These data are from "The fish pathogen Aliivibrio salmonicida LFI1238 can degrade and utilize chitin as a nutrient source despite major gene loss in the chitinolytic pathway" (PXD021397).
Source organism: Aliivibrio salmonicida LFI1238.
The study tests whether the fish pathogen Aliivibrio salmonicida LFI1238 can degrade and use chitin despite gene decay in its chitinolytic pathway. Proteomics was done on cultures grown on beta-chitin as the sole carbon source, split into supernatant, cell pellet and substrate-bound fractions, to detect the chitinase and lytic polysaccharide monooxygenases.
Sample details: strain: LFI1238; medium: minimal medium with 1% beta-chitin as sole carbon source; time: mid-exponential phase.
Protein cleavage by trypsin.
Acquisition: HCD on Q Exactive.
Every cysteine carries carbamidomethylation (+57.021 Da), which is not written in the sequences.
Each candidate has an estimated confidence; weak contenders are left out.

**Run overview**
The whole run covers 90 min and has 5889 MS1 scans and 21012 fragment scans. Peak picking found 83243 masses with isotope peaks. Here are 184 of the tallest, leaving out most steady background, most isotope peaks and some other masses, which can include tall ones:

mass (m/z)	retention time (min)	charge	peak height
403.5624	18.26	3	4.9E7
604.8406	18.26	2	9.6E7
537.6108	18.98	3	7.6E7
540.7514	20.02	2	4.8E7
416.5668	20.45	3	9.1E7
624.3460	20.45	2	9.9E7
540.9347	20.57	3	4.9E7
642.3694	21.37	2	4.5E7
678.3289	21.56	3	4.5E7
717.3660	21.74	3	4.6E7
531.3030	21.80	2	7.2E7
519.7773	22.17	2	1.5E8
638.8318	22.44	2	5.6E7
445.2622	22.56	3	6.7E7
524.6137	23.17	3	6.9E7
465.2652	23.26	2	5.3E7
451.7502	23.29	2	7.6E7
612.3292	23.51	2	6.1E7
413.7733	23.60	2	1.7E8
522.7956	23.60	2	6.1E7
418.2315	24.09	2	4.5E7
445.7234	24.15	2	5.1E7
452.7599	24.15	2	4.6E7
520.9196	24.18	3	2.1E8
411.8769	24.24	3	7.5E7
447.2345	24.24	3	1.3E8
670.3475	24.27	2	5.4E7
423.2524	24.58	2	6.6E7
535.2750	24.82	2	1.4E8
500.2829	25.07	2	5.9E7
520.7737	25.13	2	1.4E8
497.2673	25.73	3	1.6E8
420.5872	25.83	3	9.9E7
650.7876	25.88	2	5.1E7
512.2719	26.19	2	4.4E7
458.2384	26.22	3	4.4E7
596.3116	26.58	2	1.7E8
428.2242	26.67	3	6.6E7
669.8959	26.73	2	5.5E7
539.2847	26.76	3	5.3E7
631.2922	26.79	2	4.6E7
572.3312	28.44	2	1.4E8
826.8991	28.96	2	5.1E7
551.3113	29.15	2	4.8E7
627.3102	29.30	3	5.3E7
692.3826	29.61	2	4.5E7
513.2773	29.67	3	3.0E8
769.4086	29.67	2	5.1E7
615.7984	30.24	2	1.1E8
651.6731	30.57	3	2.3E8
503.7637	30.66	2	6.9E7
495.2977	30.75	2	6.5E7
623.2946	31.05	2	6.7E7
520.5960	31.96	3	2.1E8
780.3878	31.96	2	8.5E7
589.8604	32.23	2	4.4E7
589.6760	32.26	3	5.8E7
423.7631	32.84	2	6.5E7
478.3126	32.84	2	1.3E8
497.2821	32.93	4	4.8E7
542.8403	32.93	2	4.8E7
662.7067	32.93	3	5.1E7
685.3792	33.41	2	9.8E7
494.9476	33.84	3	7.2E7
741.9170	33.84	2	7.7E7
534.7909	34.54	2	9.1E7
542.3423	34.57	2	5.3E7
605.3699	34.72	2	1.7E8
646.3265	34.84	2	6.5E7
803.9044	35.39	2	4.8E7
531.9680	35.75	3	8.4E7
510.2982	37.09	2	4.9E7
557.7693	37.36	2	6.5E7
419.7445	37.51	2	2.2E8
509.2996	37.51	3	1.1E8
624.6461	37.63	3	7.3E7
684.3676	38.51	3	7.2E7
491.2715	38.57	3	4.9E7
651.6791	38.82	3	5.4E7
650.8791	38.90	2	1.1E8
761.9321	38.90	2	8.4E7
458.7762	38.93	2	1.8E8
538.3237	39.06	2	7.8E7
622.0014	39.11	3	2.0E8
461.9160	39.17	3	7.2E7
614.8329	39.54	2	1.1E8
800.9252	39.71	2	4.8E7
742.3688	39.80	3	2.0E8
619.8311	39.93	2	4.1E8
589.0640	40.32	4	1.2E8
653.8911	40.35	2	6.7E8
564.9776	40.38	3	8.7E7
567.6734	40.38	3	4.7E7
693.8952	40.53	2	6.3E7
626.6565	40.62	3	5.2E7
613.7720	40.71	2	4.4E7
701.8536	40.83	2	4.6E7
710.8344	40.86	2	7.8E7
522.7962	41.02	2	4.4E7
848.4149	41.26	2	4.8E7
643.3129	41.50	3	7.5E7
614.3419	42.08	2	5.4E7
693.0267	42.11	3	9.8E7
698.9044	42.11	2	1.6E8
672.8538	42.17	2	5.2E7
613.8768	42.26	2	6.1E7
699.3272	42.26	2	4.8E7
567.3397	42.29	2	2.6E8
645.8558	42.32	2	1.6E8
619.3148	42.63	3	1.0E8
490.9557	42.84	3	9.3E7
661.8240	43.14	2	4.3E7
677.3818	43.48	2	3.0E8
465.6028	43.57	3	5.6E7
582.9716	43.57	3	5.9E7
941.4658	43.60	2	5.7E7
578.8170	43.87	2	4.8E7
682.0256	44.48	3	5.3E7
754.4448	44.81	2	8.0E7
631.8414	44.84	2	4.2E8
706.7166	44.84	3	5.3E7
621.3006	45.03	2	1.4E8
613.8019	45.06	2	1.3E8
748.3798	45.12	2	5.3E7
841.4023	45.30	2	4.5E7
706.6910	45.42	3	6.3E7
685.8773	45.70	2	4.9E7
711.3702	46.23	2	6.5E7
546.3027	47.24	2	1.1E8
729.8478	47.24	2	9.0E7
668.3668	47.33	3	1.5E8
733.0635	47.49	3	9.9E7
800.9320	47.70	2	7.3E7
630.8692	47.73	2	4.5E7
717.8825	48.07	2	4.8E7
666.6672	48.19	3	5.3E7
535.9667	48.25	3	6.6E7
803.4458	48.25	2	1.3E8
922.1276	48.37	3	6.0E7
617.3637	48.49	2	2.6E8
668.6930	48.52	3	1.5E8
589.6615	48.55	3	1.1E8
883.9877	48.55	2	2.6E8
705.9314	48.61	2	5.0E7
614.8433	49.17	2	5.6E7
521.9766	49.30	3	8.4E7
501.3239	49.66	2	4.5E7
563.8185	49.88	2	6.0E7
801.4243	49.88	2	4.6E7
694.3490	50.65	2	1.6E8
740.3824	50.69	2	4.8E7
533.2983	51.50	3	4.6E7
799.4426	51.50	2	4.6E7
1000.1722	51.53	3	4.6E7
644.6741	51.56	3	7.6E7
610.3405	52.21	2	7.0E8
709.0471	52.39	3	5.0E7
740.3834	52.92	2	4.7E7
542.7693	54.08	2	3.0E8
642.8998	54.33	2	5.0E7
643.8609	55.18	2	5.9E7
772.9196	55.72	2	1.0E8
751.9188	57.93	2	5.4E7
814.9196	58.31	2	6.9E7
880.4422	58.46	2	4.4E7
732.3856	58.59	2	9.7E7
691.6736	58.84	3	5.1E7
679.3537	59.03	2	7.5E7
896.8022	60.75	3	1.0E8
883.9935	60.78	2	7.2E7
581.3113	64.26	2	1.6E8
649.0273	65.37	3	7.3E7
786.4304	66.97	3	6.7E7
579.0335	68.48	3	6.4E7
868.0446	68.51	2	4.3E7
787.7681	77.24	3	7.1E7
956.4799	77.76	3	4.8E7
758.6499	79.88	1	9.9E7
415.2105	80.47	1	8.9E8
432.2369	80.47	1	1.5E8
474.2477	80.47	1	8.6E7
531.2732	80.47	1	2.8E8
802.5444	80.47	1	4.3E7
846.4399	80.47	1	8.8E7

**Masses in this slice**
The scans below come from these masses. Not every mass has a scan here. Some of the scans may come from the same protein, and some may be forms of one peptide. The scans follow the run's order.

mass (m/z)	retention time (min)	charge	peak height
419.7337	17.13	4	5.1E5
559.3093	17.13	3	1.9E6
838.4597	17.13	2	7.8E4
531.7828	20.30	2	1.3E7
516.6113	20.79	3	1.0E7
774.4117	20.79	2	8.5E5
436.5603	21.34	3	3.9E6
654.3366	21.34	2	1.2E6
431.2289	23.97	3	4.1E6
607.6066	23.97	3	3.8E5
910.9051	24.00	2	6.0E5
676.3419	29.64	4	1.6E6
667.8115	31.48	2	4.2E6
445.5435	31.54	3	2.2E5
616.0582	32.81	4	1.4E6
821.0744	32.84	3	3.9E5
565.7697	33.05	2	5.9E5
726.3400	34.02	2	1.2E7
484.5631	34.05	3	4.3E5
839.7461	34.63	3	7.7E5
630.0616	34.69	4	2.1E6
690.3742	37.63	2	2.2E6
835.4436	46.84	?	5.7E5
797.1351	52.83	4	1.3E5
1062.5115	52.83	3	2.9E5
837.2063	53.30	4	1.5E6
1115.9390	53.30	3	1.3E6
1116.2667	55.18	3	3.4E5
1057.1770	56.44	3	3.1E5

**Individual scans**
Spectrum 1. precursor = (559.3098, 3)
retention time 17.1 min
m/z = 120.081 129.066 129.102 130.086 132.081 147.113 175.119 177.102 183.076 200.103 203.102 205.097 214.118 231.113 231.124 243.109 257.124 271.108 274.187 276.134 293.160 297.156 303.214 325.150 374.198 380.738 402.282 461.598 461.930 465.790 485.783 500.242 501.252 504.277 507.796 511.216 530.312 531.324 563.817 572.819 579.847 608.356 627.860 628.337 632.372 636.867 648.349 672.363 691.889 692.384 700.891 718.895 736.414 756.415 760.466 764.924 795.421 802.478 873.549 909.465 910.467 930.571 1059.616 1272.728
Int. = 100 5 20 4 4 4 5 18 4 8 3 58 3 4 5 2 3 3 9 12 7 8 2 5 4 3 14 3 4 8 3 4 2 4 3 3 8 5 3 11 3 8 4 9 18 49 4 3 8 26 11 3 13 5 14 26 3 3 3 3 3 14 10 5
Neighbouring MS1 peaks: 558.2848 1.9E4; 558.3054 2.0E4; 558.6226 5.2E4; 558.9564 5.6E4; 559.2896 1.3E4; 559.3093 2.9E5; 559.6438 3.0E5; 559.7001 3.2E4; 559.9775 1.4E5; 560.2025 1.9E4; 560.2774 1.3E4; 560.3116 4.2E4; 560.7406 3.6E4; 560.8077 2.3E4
Annotated peaks: 120.081 immonium F, 129.066 internal-GA, 129.102 y1-H2O, 130.086 y1-NH3, 147.113 y1, 177.102 a2, 200.103 internal-AQ, 205.097 b2, 214.118 internal-GGV, 243.109 internal-QGG, 257.124 internal-GAQ, 276.134 b3, 303.214 y2, 380.738 y6(2+), 402.282 y3, 465.790 y8(2+), 530.312 y9(2+), 531.324 y4, 579.847 y10(2+), 608.356 y11(2+), 627.860 y12-H2O(2+), 632.372 y5, 636.867 y12(2+), 691.889 y13-H2O(2+), 692.384 y13-NH3(2+), 700.891 y13(2+), 736.414 y14(2+), 760.466 y6, 764.924 y15(2+), 873.549 y7, 930.571 y8, 1059.616 y9, 1272.728 y12
Peptide call: FGAQGGVEGLKTEVRK
Confidence: 99%
Other candidates: n/a

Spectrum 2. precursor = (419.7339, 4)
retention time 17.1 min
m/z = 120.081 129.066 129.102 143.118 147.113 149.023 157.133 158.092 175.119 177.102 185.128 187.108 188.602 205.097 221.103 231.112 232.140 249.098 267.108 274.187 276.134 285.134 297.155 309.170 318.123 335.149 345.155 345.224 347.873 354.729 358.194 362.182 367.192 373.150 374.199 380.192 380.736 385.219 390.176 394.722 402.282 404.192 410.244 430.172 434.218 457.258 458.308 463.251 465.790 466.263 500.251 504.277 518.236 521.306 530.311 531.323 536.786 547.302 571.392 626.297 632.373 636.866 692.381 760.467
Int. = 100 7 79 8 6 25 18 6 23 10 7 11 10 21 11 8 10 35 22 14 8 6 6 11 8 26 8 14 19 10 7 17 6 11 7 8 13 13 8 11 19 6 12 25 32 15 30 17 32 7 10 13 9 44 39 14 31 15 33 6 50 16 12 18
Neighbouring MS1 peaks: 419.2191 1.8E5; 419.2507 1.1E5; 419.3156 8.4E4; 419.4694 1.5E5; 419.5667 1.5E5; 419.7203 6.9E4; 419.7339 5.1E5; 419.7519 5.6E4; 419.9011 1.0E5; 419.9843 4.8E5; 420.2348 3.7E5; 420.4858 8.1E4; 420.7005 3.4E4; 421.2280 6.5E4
The same neutral mass as scan 1, at another charge and at about the same time. Recurring here: scan 1's y3, y4, y5, y6, y6(2+), y8(2+), y9(2+) and y12(2+).
Annotated peaks: 120.081 immonium F, 129.102 y1-H2O, 147.113 y1, 177.102 a2, 205.097 b2, 276.134 b3, 380.736 y6(2+), 385.219 internal-EVR, 402.282 y3, 404.192 b4, 465.790 y8(2+), 518.236 b6, 521.306 y9-H2O(2+), 530.311 y9(2+), 531.323 y4, 632.373 y5, 636.866 y12(2+), 692.381 y13-NH3(2+), 760.467 y6
Peptide call: FGAQGGVEGLKTEVRK
Confidence: 99%
Other candidates: n/a
Likely co-fragmented peptide: EHILLGR, 2+, precursor 419.25. Ions: 175.119 y1, 232.140 y2, 267.108 b2, 345.224 y3, 380.192 b3, 458.308 y4, 571.392 y5

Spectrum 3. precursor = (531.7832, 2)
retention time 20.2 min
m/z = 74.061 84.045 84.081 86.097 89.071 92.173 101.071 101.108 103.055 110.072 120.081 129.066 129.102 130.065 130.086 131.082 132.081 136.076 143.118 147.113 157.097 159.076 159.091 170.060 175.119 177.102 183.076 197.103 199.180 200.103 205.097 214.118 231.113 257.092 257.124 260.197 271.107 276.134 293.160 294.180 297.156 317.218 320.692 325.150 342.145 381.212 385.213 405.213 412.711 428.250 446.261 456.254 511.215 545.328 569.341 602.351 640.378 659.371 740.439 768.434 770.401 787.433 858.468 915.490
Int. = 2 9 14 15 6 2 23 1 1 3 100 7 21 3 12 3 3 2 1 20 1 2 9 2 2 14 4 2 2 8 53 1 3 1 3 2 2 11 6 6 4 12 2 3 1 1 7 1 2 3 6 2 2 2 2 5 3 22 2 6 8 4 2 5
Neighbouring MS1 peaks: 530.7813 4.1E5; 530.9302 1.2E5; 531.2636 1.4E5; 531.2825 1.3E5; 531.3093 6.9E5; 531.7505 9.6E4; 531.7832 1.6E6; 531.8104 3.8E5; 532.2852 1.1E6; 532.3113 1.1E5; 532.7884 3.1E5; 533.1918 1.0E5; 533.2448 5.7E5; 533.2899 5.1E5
Compared with scan 2, the neutral mass is about 613.35 Da lighter. Shared peaks include scan 2's b2, b3 and y1.
Annotated peaks: 84.045 immonium E-H2O, 84.081 immonium K-NH3, 86.097 immonium L/I, 101.071 immonium Q, 101.108 immonium K, 120.081 immonium F, 129.066 internal-GA, 129.102 y1-H2O, 130.086 y1-NH3, 147.113 y1, 157.097 internal-GV, 177.102 a2, 200.103 internal-AQ, 205.097 b2, 214.118 internal-GGV, 257.124 internal-GAQ, 260.197 y2, 276.134 b3, 317.218 y3, 385.213 y8-H2O(2+), 428.250 y4-H2O, 446.261 y4, 545.328 y5, 602.351 y6, 659.371 y7, 770.401 y8-NH3, 787.433 y8, 858.468 y9, 915.490 y10
Peptide call: FGAQGGVEGLK
Confidence: 99%
Other candidates: n/a

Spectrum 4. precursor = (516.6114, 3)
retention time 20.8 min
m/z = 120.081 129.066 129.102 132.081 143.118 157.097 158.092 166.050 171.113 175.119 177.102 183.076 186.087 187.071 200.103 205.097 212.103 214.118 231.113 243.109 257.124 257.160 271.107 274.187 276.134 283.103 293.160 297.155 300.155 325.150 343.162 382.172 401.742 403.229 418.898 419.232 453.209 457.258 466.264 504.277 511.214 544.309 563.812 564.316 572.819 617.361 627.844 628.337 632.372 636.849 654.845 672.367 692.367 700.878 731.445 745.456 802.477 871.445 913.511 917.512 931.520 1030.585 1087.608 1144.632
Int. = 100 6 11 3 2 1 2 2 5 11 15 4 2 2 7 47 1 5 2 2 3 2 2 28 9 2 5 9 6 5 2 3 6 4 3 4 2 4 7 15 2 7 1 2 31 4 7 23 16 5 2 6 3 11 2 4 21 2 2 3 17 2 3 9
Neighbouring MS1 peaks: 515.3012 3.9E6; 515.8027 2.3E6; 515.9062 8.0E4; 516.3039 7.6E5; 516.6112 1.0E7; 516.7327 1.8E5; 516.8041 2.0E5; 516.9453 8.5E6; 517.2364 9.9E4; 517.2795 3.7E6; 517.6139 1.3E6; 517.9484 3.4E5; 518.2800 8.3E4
Against scan 2, this peptide measures about 128.09 Da lighter. Recurring here: that scan's b2 and b3. Shifted by that mass, divided by the ion's charge: that scan's y3 to 274.187 (y2 here), y4 to 403.229 (y3 here), y5 to 504.277 (y4 here), y6 to 632.372 (y5 here), y8(2+) to 401.742 (y7(2+) here).
Annotated peaks: 120.081 immonium F, 129.066 internal-GA, 129.102 internal-GV-CO, 143.118 internal-GL-CO, 157.097 internal-GV, 158.092 y1-NH3, 171.113 internal-GL, 175.119 y1, 177.102 a2, 186.087 internal-QG, 187.071 internal-EG, 200.103 internal-AQ, 205.097 b2, 214.118 internal-GGV, 243.109 internal-QGG, 257.124 internal-GAQ, 257.160 y2-NH3, 274.187 y2, 276.134 b3, 300.155 internal-EGL, 343.162 internal-GGVE, 401.742 y7(2+), 403.229 y3, 457.258 y8-H2O(2+), 466.264 y8(2+), 504.277 y4, 544.309 y10(2+), 563.812 y11-H2O(2+), 564.316 y11-H2O(2+) 13C, 572.819 y11(2+), 627.844 y12-H2O(2+), 628.337 y12-NH3(2+), 632.372 y5, 636.849 y12(2+), 672.367 y13(2+), 692.367 y14-NH3(2+), 700.878 y14(2+), 745.456 y6, 802.477 y7, 913.511 y8-H2O, 931.520 y8, 1030.585 y9, 1087.608 y10, 1144.632 y11
Peptide call: FGAQGGVEGLKTEVR
Confidence: 99%
Other candidates: n/a

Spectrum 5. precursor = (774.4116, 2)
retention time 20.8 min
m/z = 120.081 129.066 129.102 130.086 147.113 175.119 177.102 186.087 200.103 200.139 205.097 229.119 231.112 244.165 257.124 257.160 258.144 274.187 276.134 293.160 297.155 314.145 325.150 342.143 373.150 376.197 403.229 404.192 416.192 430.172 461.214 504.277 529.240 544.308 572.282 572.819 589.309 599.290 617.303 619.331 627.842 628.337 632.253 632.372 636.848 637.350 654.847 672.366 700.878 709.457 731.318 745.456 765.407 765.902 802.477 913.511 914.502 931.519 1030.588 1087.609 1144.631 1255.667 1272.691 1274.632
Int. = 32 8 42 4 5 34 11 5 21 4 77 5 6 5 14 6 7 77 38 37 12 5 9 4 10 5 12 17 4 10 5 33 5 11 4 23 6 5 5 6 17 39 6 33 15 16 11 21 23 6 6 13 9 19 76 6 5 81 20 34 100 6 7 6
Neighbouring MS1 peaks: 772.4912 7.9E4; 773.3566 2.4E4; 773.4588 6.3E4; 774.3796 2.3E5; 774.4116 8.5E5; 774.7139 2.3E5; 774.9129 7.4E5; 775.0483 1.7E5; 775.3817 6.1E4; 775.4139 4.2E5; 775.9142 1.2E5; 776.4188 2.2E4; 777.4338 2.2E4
The same neutral mass as scan 4, at another charge and at about the same time. Recurring here: that scan's y9, y10, y10(2+), y11, y11(2+), y12(2+), y13(2+) and y14(2+).
Annotated peaks: 120.081 immonium F, 129.066 internal-GA, 175.119 y1, 177.102 a2, 186.087 internal-QG, 200.103 internal-AQ, 205.097 b2, 229.119 internal-VE, 257.124 internal-GAQ, 257.160 y2-NH3, 274.187 y2, 276.134 b3, 314.145 internal-GAQG, 376.197 a4, 403.229 y3, 404.192 b4, 461.214 b5, 504.277 y4, 544.308 y10(2+), 572.819 y11(2+), 589.309 a7, 599.290 b7-H2O, 617.303 b7, 627.842 y12-H2O(2+), 628.337 y12-NH3(2+), 632.372 y5, 636.848 y12(2+), 637.350 y12(2+) 13C, 672.366 y13(2+), 700.878 y14(2+), 745.456 y6, 765.407 precursor-H2O(2+), 765.902 precursor-NH3(2+), 802.477 y7, 913.511 y8-H2O, 931.519 y8, 1030.588 y9, 1087.609 y10, 1144.631 y11, 1255.667 y12-NH3, 1272.691 y12, 1274.632 b13
Peptide call: FGAQGGVEGLKTEVR
Confidence: 99%
Other candidates: n/a

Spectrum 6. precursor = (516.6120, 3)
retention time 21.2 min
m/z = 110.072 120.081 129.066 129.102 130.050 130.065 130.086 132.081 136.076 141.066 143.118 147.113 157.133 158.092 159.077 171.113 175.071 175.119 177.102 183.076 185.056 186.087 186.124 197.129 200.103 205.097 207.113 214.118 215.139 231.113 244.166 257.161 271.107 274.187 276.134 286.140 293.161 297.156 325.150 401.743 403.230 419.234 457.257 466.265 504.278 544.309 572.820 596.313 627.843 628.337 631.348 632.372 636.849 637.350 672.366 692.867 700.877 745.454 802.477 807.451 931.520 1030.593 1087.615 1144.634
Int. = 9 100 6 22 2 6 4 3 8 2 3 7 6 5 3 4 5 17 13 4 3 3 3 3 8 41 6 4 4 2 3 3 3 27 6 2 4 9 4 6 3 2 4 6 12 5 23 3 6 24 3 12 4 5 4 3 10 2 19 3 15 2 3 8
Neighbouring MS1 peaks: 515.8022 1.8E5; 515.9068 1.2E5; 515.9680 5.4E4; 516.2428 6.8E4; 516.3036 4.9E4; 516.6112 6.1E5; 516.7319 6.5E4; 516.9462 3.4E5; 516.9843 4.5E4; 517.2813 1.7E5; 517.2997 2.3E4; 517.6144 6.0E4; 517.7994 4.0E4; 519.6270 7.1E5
The same precursor as scan 4 and at about the same time. The peaks in common include scan 4's y9, y10, y10(2+), y11, y11(2+), y12(2+), y13(2+) and y14(2+).
Annotated peaks: 120.081 immonium F, 129.066 internal-GA, 143.118 internal-GL-CO, 158.092 y1-NH3, 171.113 internal-GL, 175.119 y1, 177.102 a2, 186.087 internal-QG, 200.103 internal-AQ, 205.097 b2, 214.118 internal-GGV, 257.161 y2-NH3, 274.187 y2, 276.134 b3, 286.140 internal-GVE, 401.743 y7(2+), 403.230 y3, 457.257 y8-H2O(2+), 466.265 y8(2+), 504.278 y4, 544.309 y10(2+), 572.820 y11(2+), 627.843 y12-H2O(2+), 628.337 y12-NH3(2+), 632.372 y5, 636.849 y12(2+), 637.350 y12(2+) 13C, 672.366 y13(2+), 700.877 y14(2+), 745.454 y6, 802.477 y7, 931.520 y8, 1030.593 y9, 1087.615 y10, 1144.634 y11
Peptide call: FGAQGGVEGLKTEVR
Confidence: 99%
Other candidates: n/a

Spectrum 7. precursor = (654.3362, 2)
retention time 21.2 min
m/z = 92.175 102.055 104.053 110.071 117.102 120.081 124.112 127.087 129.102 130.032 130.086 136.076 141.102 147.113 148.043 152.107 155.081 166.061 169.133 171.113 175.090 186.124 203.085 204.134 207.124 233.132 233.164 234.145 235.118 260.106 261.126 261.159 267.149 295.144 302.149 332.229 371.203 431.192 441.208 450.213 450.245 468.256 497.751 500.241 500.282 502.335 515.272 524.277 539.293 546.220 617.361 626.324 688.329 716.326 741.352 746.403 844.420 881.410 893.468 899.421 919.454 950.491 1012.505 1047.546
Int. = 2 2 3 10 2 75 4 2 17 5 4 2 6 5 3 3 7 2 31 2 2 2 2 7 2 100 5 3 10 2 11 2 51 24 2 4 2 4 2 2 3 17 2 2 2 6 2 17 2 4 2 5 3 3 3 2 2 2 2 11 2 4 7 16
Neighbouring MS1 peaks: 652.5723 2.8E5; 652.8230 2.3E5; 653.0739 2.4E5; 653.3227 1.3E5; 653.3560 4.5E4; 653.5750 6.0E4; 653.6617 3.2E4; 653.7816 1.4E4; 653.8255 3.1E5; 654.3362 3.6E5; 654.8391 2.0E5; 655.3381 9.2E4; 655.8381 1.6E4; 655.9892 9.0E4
Annotated peaks: 102.055 immonium E, 104.053 immonium M, 120.081 immonium F, 127.087 internal-PG-CO, 129.102 y1-H2O, 130.086 y1-NH3, 147.113 y1, 155.081 internal-PG, 171.113 internal-GI, 186.124 y2-H2O, 204.134 y2, 233.132 a2, 261.126 b2, 302.149 internal-PGF, 332.229 y3, 431.192 internal-PGFE, 502.335 y5, 515.272 y10-H2O(2+), 524.277 y10(2+), 546.220 internal-PGFED, 617.361 y6, 746.403 y7, 893.468 y8, 950.491 y9, 1047.546 y10
Peptide call: M[Oxidation]IPGFEDGIKGK
Confidence: 99%
Other candidates: n/a

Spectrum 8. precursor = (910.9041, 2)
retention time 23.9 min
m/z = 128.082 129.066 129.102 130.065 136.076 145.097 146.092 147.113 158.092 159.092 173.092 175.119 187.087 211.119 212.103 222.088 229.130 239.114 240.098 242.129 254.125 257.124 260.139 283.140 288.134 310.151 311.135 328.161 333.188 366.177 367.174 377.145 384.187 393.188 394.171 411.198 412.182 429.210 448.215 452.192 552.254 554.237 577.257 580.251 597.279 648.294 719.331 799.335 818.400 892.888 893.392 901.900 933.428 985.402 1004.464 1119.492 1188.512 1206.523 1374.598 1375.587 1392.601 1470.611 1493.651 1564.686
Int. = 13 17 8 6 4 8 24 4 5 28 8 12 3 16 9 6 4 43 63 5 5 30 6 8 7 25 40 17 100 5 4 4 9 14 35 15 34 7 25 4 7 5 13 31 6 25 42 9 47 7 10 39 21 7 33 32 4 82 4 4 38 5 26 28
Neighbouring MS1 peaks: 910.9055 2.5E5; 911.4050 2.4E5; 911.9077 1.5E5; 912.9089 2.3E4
Annotated peaks: 145.097 internal-AT-CO, 158.092 y1-NH3, 159.092 immonium W, 173.092 internal-AT, 175.119 y1, 229.130 a2, 239.114 b2-H2O, 240.098 b2-NH3, 257.124 b2, 260.139 internal-TW-CO, 288.134 internal-TW, 310.151 b3-H2O, 311.135 b3-NH3, 328.161 b3, 333.188 y3, 411.198 b4-H2O, 412.182 b4-NH3, 429.210 b4, 448.215 y4, 577.257 y5, 597.279 b5-H2O, 648.294 y6, 719.331 y7, 799.335 b7-H2O, 818.400 y8, 901.900 precursor-H2O(2+), 933.428 y9, 985.402 b9-H2O, 1004.464 y10, 1119.492 y11, 1188.512 y12-H2O, 1206.523 y12, 1374.598 y13-H2O, 1375.587 y13-NH3, 1392.601 y13, 1470.611 b14-H2O, 1493.651 y14, 1564.686 y15
Peptide call: QQATWSDADVAAEDGTR
Confidence: 99%
Other candidates: n/a

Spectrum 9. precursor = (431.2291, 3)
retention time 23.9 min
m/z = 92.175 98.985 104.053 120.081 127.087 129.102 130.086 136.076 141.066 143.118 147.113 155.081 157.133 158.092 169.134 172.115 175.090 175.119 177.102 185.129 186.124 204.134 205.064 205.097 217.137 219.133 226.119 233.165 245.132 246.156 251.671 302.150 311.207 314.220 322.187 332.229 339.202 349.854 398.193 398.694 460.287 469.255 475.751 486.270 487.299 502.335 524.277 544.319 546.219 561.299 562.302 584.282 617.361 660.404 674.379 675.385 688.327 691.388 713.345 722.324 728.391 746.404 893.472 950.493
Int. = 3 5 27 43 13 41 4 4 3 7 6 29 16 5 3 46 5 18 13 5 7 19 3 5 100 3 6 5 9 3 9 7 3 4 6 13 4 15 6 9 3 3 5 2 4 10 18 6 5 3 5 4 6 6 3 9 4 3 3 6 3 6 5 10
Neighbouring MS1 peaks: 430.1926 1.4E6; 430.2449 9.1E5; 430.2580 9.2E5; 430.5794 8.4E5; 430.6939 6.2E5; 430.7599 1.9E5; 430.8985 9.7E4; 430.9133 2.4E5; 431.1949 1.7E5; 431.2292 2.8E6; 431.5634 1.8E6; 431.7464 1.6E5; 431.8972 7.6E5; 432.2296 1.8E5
Compared with scan 7, this peptide measures about 15.99 Da lighter. Shared peaks include that scan's y2, y3, y5, y6, y7, y8, y9 and y10(2+). Moved by the same mass: scan 7's b2 to 245.132.
Annotated peaks: 104.053 immonium M, 120.081 immonium F, 127.087 internal-PG-CO, 129.102 y1-H2O, 130.086 y1-NH3, 147.113 y1, 155.081 internal-PG, 177.102 internal-GF-CO, 186.124 y2-H2O, 204.134 y2, 205.097 internal-GF, 217.137 a2, 245.132 b2, 251.671 y5(2+), 302.150 internal-PGF, 314.220 y3-H2O, 332.229 y3, 349.854 y10(3+), 475.751 y9(2+), 502.335 y5, 524.277 y10(2+), 546.219 internal-PGFED, 617.361 y6, 728.391 y7-H2O, 746.404 y7, 893.472 y8, 950.493 y9
Peptide call: MIPGFEDGIKGK
Confidence: 99%
Other candidates: n/a

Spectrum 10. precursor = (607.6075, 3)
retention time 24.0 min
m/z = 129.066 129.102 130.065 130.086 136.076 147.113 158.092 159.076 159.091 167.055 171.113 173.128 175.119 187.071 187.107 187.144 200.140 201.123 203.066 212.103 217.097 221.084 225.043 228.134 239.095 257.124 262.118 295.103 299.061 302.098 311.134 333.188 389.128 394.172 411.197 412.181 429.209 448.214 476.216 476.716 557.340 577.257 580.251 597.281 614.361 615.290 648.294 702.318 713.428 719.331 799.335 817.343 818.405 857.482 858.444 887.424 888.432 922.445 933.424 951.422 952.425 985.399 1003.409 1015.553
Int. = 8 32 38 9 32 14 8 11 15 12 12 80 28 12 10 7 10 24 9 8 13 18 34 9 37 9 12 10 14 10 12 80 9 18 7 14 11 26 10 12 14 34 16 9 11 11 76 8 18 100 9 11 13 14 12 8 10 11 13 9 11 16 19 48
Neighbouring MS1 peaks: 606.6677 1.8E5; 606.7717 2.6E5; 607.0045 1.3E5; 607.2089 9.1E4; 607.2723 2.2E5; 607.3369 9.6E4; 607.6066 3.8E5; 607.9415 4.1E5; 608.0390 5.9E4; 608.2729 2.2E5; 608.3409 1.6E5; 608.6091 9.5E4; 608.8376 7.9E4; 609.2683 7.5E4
The same neutral mass as scan 8, in a different charge state and at about the same time. Shared peaks include that scan's y1, y3, y4, y5, y6, y7, y8 and y9.
Annotated peaks: 158.092 y1-NH3, 159.076 internal-GT, 159.091 immonium W, 171.113 internal-VA, 175.119 y1, 187.071 internal-DA, 203.066 internal-SD, 257.124 b2, 302.098 internal-DAD, 311.134 b3-NH3, 333.188 y3, 389.128 internal-SDAD, 411.197 b4-H2O, 412.181 b4-NH3, 429.209 b4, 448.214 y4, 577.257 y5, 597.281 b5-H2O, 615.290 b5, 648.294 y6, 702.318 b6, 719.331 y7, 799.335 b7-H2O, 817.343 b7, 818.405 y8, 933.424 y9, 985.399 b9-H2O, 1003.409 b9
Peptide call: QQATWSDADVAAEDGTR
Confidence: 99%
Other candidates: n/a

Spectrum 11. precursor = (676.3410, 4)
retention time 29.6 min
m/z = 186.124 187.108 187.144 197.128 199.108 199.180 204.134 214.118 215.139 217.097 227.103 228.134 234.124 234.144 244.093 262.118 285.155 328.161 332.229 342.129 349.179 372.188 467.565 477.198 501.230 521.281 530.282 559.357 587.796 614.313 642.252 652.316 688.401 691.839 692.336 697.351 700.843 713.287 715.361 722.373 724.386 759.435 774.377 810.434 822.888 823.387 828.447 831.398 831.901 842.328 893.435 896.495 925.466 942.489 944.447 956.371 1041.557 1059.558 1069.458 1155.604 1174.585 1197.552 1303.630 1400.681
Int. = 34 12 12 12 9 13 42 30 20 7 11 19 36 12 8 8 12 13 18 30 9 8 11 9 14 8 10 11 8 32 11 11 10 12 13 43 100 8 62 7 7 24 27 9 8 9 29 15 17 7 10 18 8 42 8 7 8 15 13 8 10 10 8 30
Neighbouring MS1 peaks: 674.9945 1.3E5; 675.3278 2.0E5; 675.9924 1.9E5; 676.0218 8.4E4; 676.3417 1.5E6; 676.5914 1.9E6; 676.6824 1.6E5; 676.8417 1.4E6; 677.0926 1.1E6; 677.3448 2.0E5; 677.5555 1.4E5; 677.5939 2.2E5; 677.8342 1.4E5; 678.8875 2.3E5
Annotated peaks: 186.124 y2-H2O, 187.108 y2-NH3, 187.144 internal-LT-CO, 197.128 internal-LT-H2O, 199.108 internal-PE-CO, 204.134 y2, 214.118 internal-NV, 215.139 internal-LT, 227.103 internal-PE, 228.134 internal-IN, 234.124 internal-NF-CO, 244.093 internal-EN, 262.118 internal-NF, 328.161 internal-NVN, 332.229 y3, 342.129 internal-PED, 349.179 b7-H2O(2+), 372.188 b4, 467.565 y12(3+), 501.230 b5, 521.281 b10(2+), 530.282 y9(2+), 559.357 y5, 587.796 y10(2+), 614.313 b6, 642.252 internal-PEDYH, 652.316 y11(2+), 688.401 y6, 692.336 y12-NH3(2+), 697.351 b7-H2O, 700.843 y12(2+), 713.287 internal-PEDYHA, 715.361 b7, 759.435 y7, 774.377 y13(2+), 810.434 b8-H2O, 822.888 y14-NH3(2+), 823.387 y14-NH3(2+) 13C, 828.447 b8, 831.398 y14(2+), 831.901 y14(2+) 13C, 896.495 y8, 925.466 b9-NH3, 942.489 b9, 1041.557 b10, 1059.558 y9, 1155.604 b11, 1174.585 y10, 1303.630 y11, 1400.681 y12
Peptide call: KAGDELTINVNFPEDYHAENLKGK
Confidence: 99%
Other candidates: n/a

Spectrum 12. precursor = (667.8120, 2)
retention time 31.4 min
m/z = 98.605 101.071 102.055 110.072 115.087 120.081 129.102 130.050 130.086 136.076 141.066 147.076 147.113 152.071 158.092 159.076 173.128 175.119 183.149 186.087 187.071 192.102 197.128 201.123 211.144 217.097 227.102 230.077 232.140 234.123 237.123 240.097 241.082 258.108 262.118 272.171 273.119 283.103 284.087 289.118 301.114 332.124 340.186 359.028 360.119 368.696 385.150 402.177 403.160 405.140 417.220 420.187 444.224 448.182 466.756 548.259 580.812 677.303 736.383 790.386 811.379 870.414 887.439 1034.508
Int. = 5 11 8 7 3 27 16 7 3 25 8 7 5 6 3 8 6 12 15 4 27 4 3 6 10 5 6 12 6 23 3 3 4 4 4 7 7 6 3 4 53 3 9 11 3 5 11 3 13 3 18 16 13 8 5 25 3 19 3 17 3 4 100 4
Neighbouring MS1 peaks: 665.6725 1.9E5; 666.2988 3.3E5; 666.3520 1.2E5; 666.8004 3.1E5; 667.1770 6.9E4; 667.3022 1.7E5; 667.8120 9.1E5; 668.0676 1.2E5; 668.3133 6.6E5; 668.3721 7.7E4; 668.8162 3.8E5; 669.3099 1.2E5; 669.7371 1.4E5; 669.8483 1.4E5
Annotated peaks: 101.071 immonium Q, 102.055 immonium E, 120.081 immonium F, 158.092 y1-NH3, 159.076 a2, 175.119 y1, 183.149 internal-PL-CO, 186.087 internal-GQ, 187.071 b2, 211.144 internal-PL, 230.077 internal-DN, 232.140 y2, 234.123 internal-NF-CO, 262.118 internal-NF, 273.119 a3, 283.103 b3-H2O, 284.087 b3-NH3, 301.114 b3, 340.186 internal-PLE, 417.220 y4, 420.187 a4, 444.224 y8(2+), 448.182 b4, 548.259 y5, 677.303 y6, 790.386 y7, 870.414 y8-NH3, 887.439 y8, 1034.508 y9
Peptide call: ADNFPLEMGQGR
Confidence: 99%
Other candidates: n/a

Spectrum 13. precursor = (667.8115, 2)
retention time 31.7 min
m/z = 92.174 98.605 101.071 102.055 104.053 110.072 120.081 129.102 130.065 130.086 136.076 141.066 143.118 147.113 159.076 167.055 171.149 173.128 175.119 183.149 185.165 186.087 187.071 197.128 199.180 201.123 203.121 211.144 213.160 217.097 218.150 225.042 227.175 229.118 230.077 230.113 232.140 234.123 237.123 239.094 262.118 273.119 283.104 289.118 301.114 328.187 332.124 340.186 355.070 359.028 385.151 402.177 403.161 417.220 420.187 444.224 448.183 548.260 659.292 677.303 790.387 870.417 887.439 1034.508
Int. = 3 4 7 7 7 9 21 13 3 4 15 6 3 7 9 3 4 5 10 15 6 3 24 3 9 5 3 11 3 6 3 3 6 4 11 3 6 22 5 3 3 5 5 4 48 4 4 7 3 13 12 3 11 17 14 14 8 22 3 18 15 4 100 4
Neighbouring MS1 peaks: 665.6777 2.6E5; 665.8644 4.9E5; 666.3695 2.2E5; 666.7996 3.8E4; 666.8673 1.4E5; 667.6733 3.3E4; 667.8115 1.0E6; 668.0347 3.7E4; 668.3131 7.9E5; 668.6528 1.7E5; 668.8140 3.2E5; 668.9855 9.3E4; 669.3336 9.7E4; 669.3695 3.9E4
Same precursor as scan 12 and at about the same time. Shared peaks include that scan's y2, y4, y5, y6, y7, y8, y8(2+) and y9.
Annotated peaks: 101.071 immonium Q, 102.055 immonium E, 104.053 immonium M, 120.081 immonium F, 159.076 a2, 175.119 y1, 183.149 internal-PL-CO, 186.087 internal-GQ, 187.071 b2, 211.144 internal-PL, 230.077 internal-DN, 232.140 y2, 234.123 internal-NF-CO, 262.118 internal-NF, 273.119 a3, 283.104 b3-H2O, 301.114 b3, 340.186 internal-PLE, 417.220 y4, 420.187 a4, 444.224 y8(2+), 448.183 b4, 548.260 y5, 659.292 precursor-NH3(2+), 677.303 y6, 790.387 y7, 870.417 y8-NH3, 887.439 y8, 1034.508 y9
Peptide call: ADNFPLEMGQGR
Confidence: 99%
Other candidates: n/a

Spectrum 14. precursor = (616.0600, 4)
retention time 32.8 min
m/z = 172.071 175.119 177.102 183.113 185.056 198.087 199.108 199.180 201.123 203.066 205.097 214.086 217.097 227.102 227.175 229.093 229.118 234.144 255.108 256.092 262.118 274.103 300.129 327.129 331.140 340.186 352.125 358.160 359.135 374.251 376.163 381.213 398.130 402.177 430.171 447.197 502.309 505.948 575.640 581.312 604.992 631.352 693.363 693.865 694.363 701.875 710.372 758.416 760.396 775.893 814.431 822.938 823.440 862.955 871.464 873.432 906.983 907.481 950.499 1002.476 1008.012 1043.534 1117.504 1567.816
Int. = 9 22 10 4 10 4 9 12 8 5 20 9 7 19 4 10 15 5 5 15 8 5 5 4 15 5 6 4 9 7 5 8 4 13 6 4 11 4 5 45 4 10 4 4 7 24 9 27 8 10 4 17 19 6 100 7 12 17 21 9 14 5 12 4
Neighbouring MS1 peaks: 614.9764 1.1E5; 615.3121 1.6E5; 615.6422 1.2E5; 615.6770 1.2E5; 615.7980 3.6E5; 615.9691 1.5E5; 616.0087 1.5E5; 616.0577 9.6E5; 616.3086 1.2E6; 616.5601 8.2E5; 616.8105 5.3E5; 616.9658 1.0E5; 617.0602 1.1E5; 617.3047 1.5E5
Annotated peaks: 172.071 internal-GN, 175.119 y1, 177.102 a2, 185.056 internal-DS-H2O, 199.108 internal-PE-CO, 203.066 internal-DS, 205.097 b2, 227.102 internal-PE, 229.093 internal-GGN, 256.092 internal-ADS-H2O, 262.118 b3, 274.103 internal-ADS, 300.129 internal-GGNA, 340.186 internal-PEL, 359.135 b4-NH3, 374.251 y3, 376.163 b4, 430.171 b5-NH3, 447.197 b5, 502.309 y4, 505.948 y12(3+), 581.312 y14(3+), 604.992 y15(3+), 631.352 y5, 693.363 y11-NH3(2+), 693.865 y11-NH3(2+) 13C, 701.875 y11(2+), 758.416 y12(2+), 760.396 y6, 814.431 y13-NH3(2+), 822.938 y13(2+), 823.440 y13(2+) 13C, 862.955 y14-NH3(2+), 871.464 y14(2+), 906.983 y15(2+), 907.481 y15(2+) 13C, 950.499 y16(2+), 1008.012 y17(2+), 1043.534 y18(2+)
Peptide call: FGGNADSAPELPRELFEEQAKR
Confidence: 99%
Other candidates: n/a
Likely co-fragmented peptide: IDEYTEVFSK, 2+, precursor 615.80. Ions: 229.118 b2, 234.144 y2, 358.160 b3, 381.213 y3, 710.372 y6, 873.432 y7, 1002.476 y8, 1117.504 y9

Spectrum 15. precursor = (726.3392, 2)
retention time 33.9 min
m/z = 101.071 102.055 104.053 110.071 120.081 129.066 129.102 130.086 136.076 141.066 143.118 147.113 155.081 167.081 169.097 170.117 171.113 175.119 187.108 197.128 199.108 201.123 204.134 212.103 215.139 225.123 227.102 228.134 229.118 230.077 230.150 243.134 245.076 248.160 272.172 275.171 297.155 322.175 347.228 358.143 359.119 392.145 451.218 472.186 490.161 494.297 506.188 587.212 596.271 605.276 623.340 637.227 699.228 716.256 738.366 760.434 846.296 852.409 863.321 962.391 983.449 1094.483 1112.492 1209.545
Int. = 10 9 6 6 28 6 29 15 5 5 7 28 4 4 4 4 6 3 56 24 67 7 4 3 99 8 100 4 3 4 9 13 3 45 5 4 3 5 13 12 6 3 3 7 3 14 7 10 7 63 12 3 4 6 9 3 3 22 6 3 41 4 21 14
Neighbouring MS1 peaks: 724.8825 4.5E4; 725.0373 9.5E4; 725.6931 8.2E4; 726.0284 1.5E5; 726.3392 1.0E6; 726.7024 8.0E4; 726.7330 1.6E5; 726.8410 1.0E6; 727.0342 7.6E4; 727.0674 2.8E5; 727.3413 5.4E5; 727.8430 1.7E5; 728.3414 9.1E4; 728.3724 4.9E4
Annotated peaks: 102.055 a1, 104.053 immonium M, 120.081 immonium F, 129.102 y1-H2O, 130.086 y1-NH3, 147.113 y1, 199.108 internal-PE-CO, 201.123 internal-VT, 215.139 a2, 225.123 b2-H2O, 227.102 internal-PE, 230.077 internal-ND, 230.150 y2-H2O, 243.134 b2, 245.076 internal-DE, 248.160 y2, 322.175 b3-H2O, 347.228 y3, 358.143 internal-PEM, 359.119 internal-NDE, 392.145 internal-DEF, 451.218 b4-H2O, 472.186 internal-PEMN, 490.161 internal-EMND, 494.297 y4, 506.188 internal-NDEF, 587.212 internal-PEMND, 596.271 y10-H2O(2+), 605.276 y10(2+), 623.340 y5, 716.256 internal-PEMNDE, 738.366 y6, 852.409 y7, 983.449 y8, 1094.483 y9-H2O, 1112.492 y9, 1209.545 y10
Peptide call: ELPEMNDEFVTK
Confidence: 99%
Other candidates: n/a

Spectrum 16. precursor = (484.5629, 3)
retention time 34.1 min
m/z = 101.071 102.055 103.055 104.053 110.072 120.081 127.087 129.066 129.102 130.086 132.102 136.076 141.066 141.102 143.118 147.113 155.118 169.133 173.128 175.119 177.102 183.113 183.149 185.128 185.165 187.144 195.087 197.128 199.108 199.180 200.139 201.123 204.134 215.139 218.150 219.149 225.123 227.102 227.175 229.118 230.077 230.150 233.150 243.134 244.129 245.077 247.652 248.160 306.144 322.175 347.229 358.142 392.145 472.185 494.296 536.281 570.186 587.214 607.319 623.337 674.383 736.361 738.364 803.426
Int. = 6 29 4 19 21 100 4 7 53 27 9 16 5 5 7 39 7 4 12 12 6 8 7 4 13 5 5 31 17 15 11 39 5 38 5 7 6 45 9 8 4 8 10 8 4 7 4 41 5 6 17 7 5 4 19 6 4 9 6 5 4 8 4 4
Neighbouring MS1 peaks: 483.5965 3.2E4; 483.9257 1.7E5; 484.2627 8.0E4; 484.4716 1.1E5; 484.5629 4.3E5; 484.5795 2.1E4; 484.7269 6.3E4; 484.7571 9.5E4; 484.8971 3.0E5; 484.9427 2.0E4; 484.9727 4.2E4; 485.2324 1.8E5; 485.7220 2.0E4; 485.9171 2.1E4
The same neutral mass as scan 15, at another charge and at about the same time. Shared peaks include that scan's b2, y1, y2, y3, y4, y5 and y6.
Annotated peaks: 102.055 a1, 104.053 immonium M, 120.081 immonium F, 129.102 y1-H2O, 130.086 y1-NH3, 147.113 y1, 173.128 internal-VT-CO, 183.113 internal-VT-H2O, 199.108 internal-PE-CO, 201.123 internal-VT, 215.139 a2, 225.123 b2-H2O, 227.102 internal-PE, 230.077 internal-ND, 230.150 y2-H2O, 243.134 b2, 245.077 internal-DE, 247.652 y4(2+), 248.160 y2, 322.175 b3-H2O, 347.229 y3, 358.142 internal-PEM, 392.145 internal-DEF, 472.185 internal-PEMN, 494.296 y4, 587.214 internal-PEMND, 623.337 y5, 738.364 y6
Peptide call: ELPEMNDEFVTK
Confidence: 99%
Other candidates: n/a

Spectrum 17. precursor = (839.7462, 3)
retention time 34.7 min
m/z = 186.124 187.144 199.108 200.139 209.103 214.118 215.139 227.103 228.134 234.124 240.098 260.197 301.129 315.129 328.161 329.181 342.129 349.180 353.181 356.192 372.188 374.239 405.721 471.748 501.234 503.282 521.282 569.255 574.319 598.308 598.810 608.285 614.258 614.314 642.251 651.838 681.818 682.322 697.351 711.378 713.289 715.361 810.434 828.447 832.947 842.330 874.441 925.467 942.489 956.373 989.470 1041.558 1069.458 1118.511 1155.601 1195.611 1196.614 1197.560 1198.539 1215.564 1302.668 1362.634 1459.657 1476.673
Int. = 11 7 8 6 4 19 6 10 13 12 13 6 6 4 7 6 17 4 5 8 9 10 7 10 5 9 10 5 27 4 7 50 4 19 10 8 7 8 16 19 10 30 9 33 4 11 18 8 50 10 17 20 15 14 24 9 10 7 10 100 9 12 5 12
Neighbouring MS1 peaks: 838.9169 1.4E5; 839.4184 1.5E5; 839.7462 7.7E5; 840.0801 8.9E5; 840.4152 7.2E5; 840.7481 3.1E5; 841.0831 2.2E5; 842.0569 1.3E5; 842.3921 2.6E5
Compared with scan 11, this peptide measures about 185.12 Da lighter. Recurring here: that scan's b5, b6, b7, b8, b9, b10, b10(2+) and b11. Shifted by that mass: scan 11's y5 to 374.239 (y3 here), y6 to 503.282 (y4 here), y7 to 574.319 (y5 here), y8 to 711.378 (y6 here), y9 to 874.441 (y7 here).
Annotated peaks: 186.124 internal-NV-CO, 187.144 internal-LT-CO, 199.108 internal-PE-CO, 200.139 b2, 209.103 internal-HA, 214.118 internal-NV, 215.139 internal-LT, 227.103 internal-PE, 228.134 internal-IN, 260.197 y2, 301.129 internal-YH, 315.129 internal-AEN, 328.161 internal-NVN, 329.181 internal-TIN, 342.129 internal-PED, 349.180 b7-H2O(2+), 356.192 y6(2+), 372.188 b4, 374.239 y3, 405.721 b8-H2O(2+), 471.748 b9(2+), 501.234 b5, 503.282 y4, 521.282 b10(2+), 574.319 y5, 608.285 y10(2+), 614.314 b6, 642.251 internal-PEDYH, 651.838 b12(2+), 681.818 y11(2+), 682.322 y11(2+) 13C, 697.351 b7-H2O, 711.378 y6, 713.289 internal-PEDYHA, 715.361 b7, 810.434 b8-H2O, 828.447 b8, 874.441 y7, 925.467 b9-NH3, 942.489 b9, 989.470 y8, 1041.558 b10, 1118.511 y9, 1155.601 b11, 1197.560 y10-H2O, 1198.539 y10-NH3, 1215.564 y10, 1302.668 b12, 1362.634 y11, 1459.657 y12-NH3, 1476.673 y12
Peptide call: KAGDELTINVNFPEDYHAENLK
Confidence: 99%
Other candidates: n/a

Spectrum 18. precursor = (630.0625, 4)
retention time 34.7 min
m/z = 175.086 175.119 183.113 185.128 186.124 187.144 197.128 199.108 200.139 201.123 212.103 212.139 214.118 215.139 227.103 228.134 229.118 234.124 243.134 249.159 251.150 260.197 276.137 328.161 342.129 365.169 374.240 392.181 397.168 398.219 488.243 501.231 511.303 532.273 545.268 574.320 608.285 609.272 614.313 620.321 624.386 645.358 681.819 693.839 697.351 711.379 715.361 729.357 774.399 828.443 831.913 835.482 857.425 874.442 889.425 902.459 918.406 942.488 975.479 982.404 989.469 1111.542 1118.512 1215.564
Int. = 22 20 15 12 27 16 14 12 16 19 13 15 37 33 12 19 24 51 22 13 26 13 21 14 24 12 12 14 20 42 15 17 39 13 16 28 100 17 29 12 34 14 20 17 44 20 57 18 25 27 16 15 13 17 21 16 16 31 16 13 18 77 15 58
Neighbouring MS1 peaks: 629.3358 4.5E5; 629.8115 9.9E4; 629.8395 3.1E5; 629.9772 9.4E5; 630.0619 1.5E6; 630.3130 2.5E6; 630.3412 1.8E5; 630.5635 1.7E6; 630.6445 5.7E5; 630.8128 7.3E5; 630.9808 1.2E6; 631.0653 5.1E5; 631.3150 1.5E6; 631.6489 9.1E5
Same neutral mass as scan 17, in a different charge state and at about the same time. The peaks in common include scan 17's y5, y6, y7, y8, y9, y10, y10(2+) and y11(2+).
Annotated peaks: 183.113 b2-NH3, 200.139 b2, 260.197 y2, 328.161 internal-NVN, 342.129 internal-PED, 374.240 y3, 501.231 b5, 574.320 y5, 608.285 y10(2+), 614.313 b6, 681.819 y11(2+), 697.351 b7-H2O, 711.379 y6, 715.361 b7, 828.443 b8, 874.442 y7, 942.488 b9, 989.469 y8, 1118.512 y9, 1215.564 y10
Peptide call: KAGDELTINVNFPEDYHAENLK
Confidence: 99%
Other candidates: n/a

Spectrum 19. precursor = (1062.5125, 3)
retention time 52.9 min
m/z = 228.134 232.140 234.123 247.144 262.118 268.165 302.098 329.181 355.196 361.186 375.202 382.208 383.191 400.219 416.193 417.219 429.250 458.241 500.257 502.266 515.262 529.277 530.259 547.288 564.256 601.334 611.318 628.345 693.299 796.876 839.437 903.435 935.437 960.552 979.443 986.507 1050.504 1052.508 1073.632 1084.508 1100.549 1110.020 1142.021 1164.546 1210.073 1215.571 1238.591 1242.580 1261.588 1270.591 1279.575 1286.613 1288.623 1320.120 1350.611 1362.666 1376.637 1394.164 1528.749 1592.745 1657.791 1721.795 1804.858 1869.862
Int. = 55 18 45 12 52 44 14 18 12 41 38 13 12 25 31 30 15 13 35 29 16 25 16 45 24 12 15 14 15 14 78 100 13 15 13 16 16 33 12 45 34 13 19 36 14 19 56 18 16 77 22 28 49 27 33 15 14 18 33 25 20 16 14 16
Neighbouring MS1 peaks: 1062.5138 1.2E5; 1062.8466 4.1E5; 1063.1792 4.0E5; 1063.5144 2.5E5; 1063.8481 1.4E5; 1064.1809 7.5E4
Annotated peaks: 228.134 internal-IN, 232.140 y2, 234.123 internal-NF-CO, 247.144 internal-FV, 262.118 internal-NF, 268.165 b3-H2O, 302.098 internal-DGE, 329.181 internal-TIN, 361.186 internal-NFV, 375.202 internal-INF, 382.208 b4-H2O, 383.191 b4-NH3, 400.219 b4, 417.219 y4, 500.257 y5-CH4SO, 529.277 b5-H2O, 530.259 b5-NH3, 547.288 b5, 564.256 y5, 628.345 b6-H2O, 693.299 y6, 796.876 y15(2+), 839.437 y8-CH4SO, 903.435 y8, 986.507 y9-CH4SO, 1050.504 y9, 1052.508 y20-CH4SO(2+), 1084.508 y20(2+), 1100.549 y10-CH4SO, 1110.020 y21-CH4SO(2+), 1142.021 y21(2+), 1164.546 y10, 1215.571 y11-CH4SO, 1238.591 y24-CH4SO(2+), 1270.591 y24(2+), 1279.575 y11, 1286.613 y12-CH4SO, 1320.120 y25(2+), 1350.611 y12, 1376.637 b26-NH3(2+), 1528.749 y15-CH4SO, 1592.745 y15, 1657.791 y16-CH4SO, 1721.795 y16, 1804.858 y17-CH4SO
Peptide call: ATINFVGSIDGELFEGGKADNFPLEM[Oxidation]GQGR
Confidence: 99%
Other candidates: n/a

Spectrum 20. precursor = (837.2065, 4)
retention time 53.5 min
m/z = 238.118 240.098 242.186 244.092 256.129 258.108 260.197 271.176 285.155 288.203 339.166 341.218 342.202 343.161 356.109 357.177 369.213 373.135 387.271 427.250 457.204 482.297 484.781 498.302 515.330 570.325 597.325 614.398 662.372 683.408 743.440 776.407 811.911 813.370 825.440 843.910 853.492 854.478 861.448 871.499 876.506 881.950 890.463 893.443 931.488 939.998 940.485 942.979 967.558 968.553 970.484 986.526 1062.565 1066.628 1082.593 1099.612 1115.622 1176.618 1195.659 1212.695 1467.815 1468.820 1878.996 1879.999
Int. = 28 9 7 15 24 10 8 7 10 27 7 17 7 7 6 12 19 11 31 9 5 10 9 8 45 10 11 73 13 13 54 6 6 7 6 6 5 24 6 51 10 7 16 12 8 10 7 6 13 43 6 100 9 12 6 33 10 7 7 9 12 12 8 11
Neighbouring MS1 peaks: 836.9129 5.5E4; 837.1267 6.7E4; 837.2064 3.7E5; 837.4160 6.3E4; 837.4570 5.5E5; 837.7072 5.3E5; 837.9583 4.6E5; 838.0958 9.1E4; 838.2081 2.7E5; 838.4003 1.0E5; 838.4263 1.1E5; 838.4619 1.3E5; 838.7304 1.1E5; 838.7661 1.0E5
Annotated peaks: 238.118 internal-PSA-H2O, 240.098 internal-EQ-H2O, 242.186 b2, 244.092 internal-DQ, 256.129 internal-PSA, 258.108 internal-EQ, 271.176 y2-NH3, 285.155 internal-ING, 288.203 y2, 339.166 internal-VEQ-H2O, 341.218 internal-QVL, 342.202 internal-LVE, 343.161 internal-NID, 357.177 internal-VEQ, 369.213 internal-PSAL, 373.135 internal-DQE, 387.271 y3, 427.250 y7-H2O(2+), 457.204 internal-NNID, 482.297 internal-PSALI, 498.302 y4-NH3, 515.330 y4, 570.325 b5, 597.325 internal-PSALID, 614.398 y5, 662.372 b12(2+), 683.408 b6, 743.440 y6, 776.407 b14(2+), 853.492 y7-H2O, 854.478 b8, 871.499 y7, 881.950 b16-NH3(2+), 890.463 b16(2+), 931.488 b17-NH3(2+), 939.998 b17(2+), 967.558 b9, 986.526 y8, 1066.628 b10, 1082.593 y9-NH3, 1099.612 y9, 1195.659 b11, 1212.695 y10, 1467.815 y13, 1468.820 y13 13C, 1878.996 b17, 1879.999 b17 13C
Peptide call: IKEQAINGLVEQNNIDVPSALIDQEVQVLR
Confidence: 99%
Other candidates: n/a

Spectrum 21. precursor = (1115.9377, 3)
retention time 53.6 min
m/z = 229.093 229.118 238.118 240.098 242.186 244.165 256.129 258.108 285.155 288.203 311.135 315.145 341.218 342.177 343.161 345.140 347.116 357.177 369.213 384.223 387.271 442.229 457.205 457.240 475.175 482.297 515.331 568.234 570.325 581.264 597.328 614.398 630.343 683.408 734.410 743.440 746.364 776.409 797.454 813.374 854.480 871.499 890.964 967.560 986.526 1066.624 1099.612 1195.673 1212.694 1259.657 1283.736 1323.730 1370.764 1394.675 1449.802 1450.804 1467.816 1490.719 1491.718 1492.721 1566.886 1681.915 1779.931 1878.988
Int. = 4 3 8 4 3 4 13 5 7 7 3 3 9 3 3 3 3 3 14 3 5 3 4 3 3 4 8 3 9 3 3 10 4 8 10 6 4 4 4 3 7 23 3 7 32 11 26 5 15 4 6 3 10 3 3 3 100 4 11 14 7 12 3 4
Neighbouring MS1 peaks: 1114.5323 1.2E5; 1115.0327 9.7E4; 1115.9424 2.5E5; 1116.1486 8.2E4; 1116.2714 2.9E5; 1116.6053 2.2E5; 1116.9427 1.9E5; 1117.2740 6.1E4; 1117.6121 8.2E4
The same neutral mass as scan 20, at another charge and at about the same time. Recurring here: scan 20's y4, y5, y6, y7, y8, y9, y10 and y13.
Annotated peaks: 229.093 internal-NN, 229.118 internal-VE, 238.118 internal-PSA-H2O, 240.098 internal-EQ-H2O, 242.186 b2, 256.129 internal-PSA, 258.108 internal-EQ, 285.155 internal-ING, 288.203 y2, 341.218 internal-QVL, 342.177 internal-NNI, 343.161 internal-NID, 357.177 internal-VEQ, 369.213 internal-PSAL, 384.223 internal-NGLV, 387.271 y3, 442.229 internal-EQAI, 457.205 internal-NNID, 457.240 internal-KEQA, 482.297 internal-PSALI, 515.331 y4, 570.325 b5, 597.328 internal-PSALID, 614.398 y5, 683.408 b6, 734.410 y13(2+), 743.440 y6, 776.409 b14(2+), 797.454 b7, 854.480 b8, 871.499 y7, 967.560 b9, 986.526 y8, 1066.624 b10, 1099.612 y9, 1195.673 b11, 1212.694 y10, 1283.736 y11, 1323.730 b12, 1370.764 y12, 1449.802 y13-H2O, 1450.804 y13-H2O 13C, 1467.816 y13, 1566.886 y14, 1681.915 y15, 1779.931 b16, 1878.988 b17
Peptide call: IKEQAINGLVEQNNIDVPSALIDQEVQVLR
Confidence: 99%
Other candidates: n/a

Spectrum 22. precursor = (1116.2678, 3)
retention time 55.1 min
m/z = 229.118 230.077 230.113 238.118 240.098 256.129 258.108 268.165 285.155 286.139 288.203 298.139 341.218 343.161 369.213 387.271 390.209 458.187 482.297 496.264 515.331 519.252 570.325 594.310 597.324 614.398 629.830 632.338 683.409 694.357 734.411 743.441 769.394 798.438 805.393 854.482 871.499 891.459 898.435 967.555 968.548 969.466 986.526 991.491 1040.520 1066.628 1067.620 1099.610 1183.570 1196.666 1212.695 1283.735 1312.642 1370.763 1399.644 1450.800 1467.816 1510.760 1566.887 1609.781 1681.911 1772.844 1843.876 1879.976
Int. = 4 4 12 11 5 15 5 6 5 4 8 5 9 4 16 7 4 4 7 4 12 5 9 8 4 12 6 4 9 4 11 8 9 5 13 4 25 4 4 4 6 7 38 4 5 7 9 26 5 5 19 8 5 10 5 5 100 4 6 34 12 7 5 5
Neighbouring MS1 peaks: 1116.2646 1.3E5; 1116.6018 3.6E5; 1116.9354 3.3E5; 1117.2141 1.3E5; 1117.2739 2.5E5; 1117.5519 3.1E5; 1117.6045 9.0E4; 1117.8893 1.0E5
Against scan 20, this peptide measures about 0.98 Da heavier. Shared peaks include that scan's y4, y5, y6, y7, y8, y9, y10 and y13. Shifted by that mass: that scan's b9 to 968.548, b17 to 1879.976.
Annotated peaks: 229.118 internal-IN[Deamidated], 230.113 internal-EQ-CO, 238.118 internal-PSA-H2O, 240.098 internal-EQ-H2O, 256.129 internal-PSA, 258.108 internal-EQ, 286.139 internal-IN[Deamidated]G, 288.203 y2, 341.218 internal-QVL, 343.161 internal-NID, 369.213 internal-PSAL, 387.271 y3, 482.297 internal-PSALI, 515.331 y4, 570.325 b5, 597.324 internal-PSALID, 614.398 y5, 683.409 b6, 734.411 y13(2+), 743.441 y6, 798.438 b7, 871.499 y7, 968.548 b9, 986.526 y8, 1099.610 y9, 1212.695 y10, 1283.735 y11, 1370.763 y12, 1450.800 y13-NH3, 1467.816 y13, 1566.887 y14, 1681.911 y15, 1879.976 b17
Peptide call: IKEQAIN[Deamidated]GLVEQNNIDVPSALIDQEVQVLR
Confidence: 95%
Other candidates: n/a

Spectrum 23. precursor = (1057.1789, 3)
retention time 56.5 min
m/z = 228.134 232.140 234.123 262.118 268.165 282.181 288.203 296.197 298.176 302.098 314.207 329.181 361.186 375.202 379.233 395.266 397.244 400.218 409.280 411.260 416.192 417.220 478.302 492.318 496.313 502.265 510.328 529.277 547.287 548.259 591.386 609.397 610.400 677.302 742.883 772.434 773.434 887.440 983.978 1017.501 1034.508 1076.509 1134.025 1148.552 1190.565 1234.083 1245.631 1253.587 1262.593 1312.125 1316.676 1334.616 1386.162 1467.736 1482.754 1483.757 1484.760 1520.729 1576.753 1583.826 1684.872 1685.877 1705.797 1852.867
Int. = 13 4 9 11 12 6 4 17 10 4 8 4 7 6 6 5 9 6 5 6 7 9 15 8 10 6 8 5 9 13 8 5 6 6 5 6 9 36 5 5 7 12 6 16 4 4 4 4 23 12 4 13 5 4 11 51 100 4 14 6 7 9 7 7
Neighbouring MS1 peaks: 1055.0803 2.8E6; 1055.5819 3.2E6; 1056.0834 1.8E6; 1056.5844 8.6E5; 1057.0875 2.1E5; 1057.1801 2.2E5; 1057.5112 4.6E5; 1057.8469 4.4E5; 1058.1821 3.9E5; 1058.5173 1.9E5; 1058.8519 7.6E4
Against scan 19, this peptide measures about 16.00 Da lighter. The peaks in common include scan 19's b4, b5, y2 and y4. Shifted by that mass: scan 19's y5 to 548.259, y6 to 677.302, y8 to 887.440, y9 to 1034.508, y10 to 1148.552.
Annotated peaks: 232.140 y2, 268.165 b3-H2O, 302.098 internal-DGE, 329.181 internal-TIN, 361.186 internal-NFV, 375.202 internal-INF, 400.218 b4, 417.220 y4, 529.277 b5-H2O, 547.287 b5, 548.259 y5, 677.302 y6, 887.440 y8, 1034.508 y9, 1076.509 y20(2+), 1134.025 y21(2+), 1148.552 y10, 1234.083 y23(2+), 1253.587 y24-H2O(2+), 1262.593 y24(2+), 1312.125 y25(2+), 1334.616 y12, 1576.753 y15, 1705.797 y16, 1852.867 y17
Peptide call: ATINFVGSIDGELFEGGKADNFPLEMGQGR
Confidence: 99%
Other candidates: n/a

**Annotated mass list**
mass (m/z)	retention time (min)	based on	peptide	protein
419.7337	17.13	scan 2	FGAQGGVEGLKTEVRK	tig
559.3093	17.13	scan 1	FGAQGGVEGLKTEVRK	tig
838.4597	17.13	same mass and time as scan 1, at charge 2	FGAQGGVEGLKTEVRK	tig
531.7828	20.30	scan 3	FGAQGGVEGLK	tig
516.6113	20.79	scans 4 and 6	FGAQGGVEGLKTEVR	tig
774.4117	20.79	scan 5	FGAQGGVEGLKTEVR	tig
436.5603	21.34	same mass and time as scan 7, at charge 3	M[Oxidation]IPGFEDGIKGK	tig
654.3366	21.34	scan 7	M[Oxidation]IPGFEDGIKGK	tig
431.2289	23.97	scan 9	MIPGFEDGIKGK	tig
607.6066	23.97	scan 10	QQATWSDADVAAEDGTR	tig
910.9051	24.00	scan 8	QQATWSDADVAAEDGTR	tig
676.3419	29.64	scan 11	KAGDELTINVNFPEDYHAENLKGK	tig
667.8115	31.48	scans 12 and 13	ADNFPLEMGQGR	tig
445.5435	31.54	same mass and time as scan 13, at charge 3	ADNFPLEMGQGR	tig
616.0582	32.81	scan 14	FGGNADSAPELPRELFEEQAKR	tig
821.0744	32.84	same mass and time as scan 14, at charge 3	FGGNADSAPELPRELFEEQAKR	tig
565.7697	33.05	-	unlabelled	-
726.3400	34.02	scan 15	ELPEMNDEFVTK	tig
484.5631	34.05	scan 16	ELPEMNDEFVTK	tig
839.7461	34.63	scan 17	KAGDELTINVNFPEDYHAENLK	tig
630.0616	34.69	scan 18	KAGDELTINVNFPEDYHAENLK	tig
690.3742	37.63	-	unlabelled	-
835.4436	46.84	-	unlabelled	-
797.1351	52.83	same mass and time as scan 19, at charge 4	ATINFVGSIDGELFEGGKADNFPLEM[Oxidation]GQGR	tig
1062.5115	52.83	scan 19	ATINFVGSIDGELFEGGKADNFPLEM[Oxidation]GQGR	tig
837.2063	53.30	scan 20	IKEQAINGLVEQNNIDVPSALIDQEVQVLR	tig
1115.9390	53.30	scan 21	IKEQAINGLVEQNNIDVPSALIDQEVQVLR	tig
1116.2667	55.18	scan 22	IKEQAIN[Deamidated]GLVEQNNIDVPSALIDQEVQVLR	tig
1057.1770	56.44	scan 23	ATINFVGSIDGELFEGGKADNFPLEMGQGR	tig

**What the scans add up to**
- Scans 1, 2, 3, 4, 5, 6, 7, 8, 9, 10, 11, 12, 13, 14, 15, 16, 17, 18, 19, 20, 21, 22 and 23: 12 peptides of Trigger factor (tig, B6EHK2). These scans cover residues 147-229, 244-271, 285-314 and 321-342 of its 432 residues.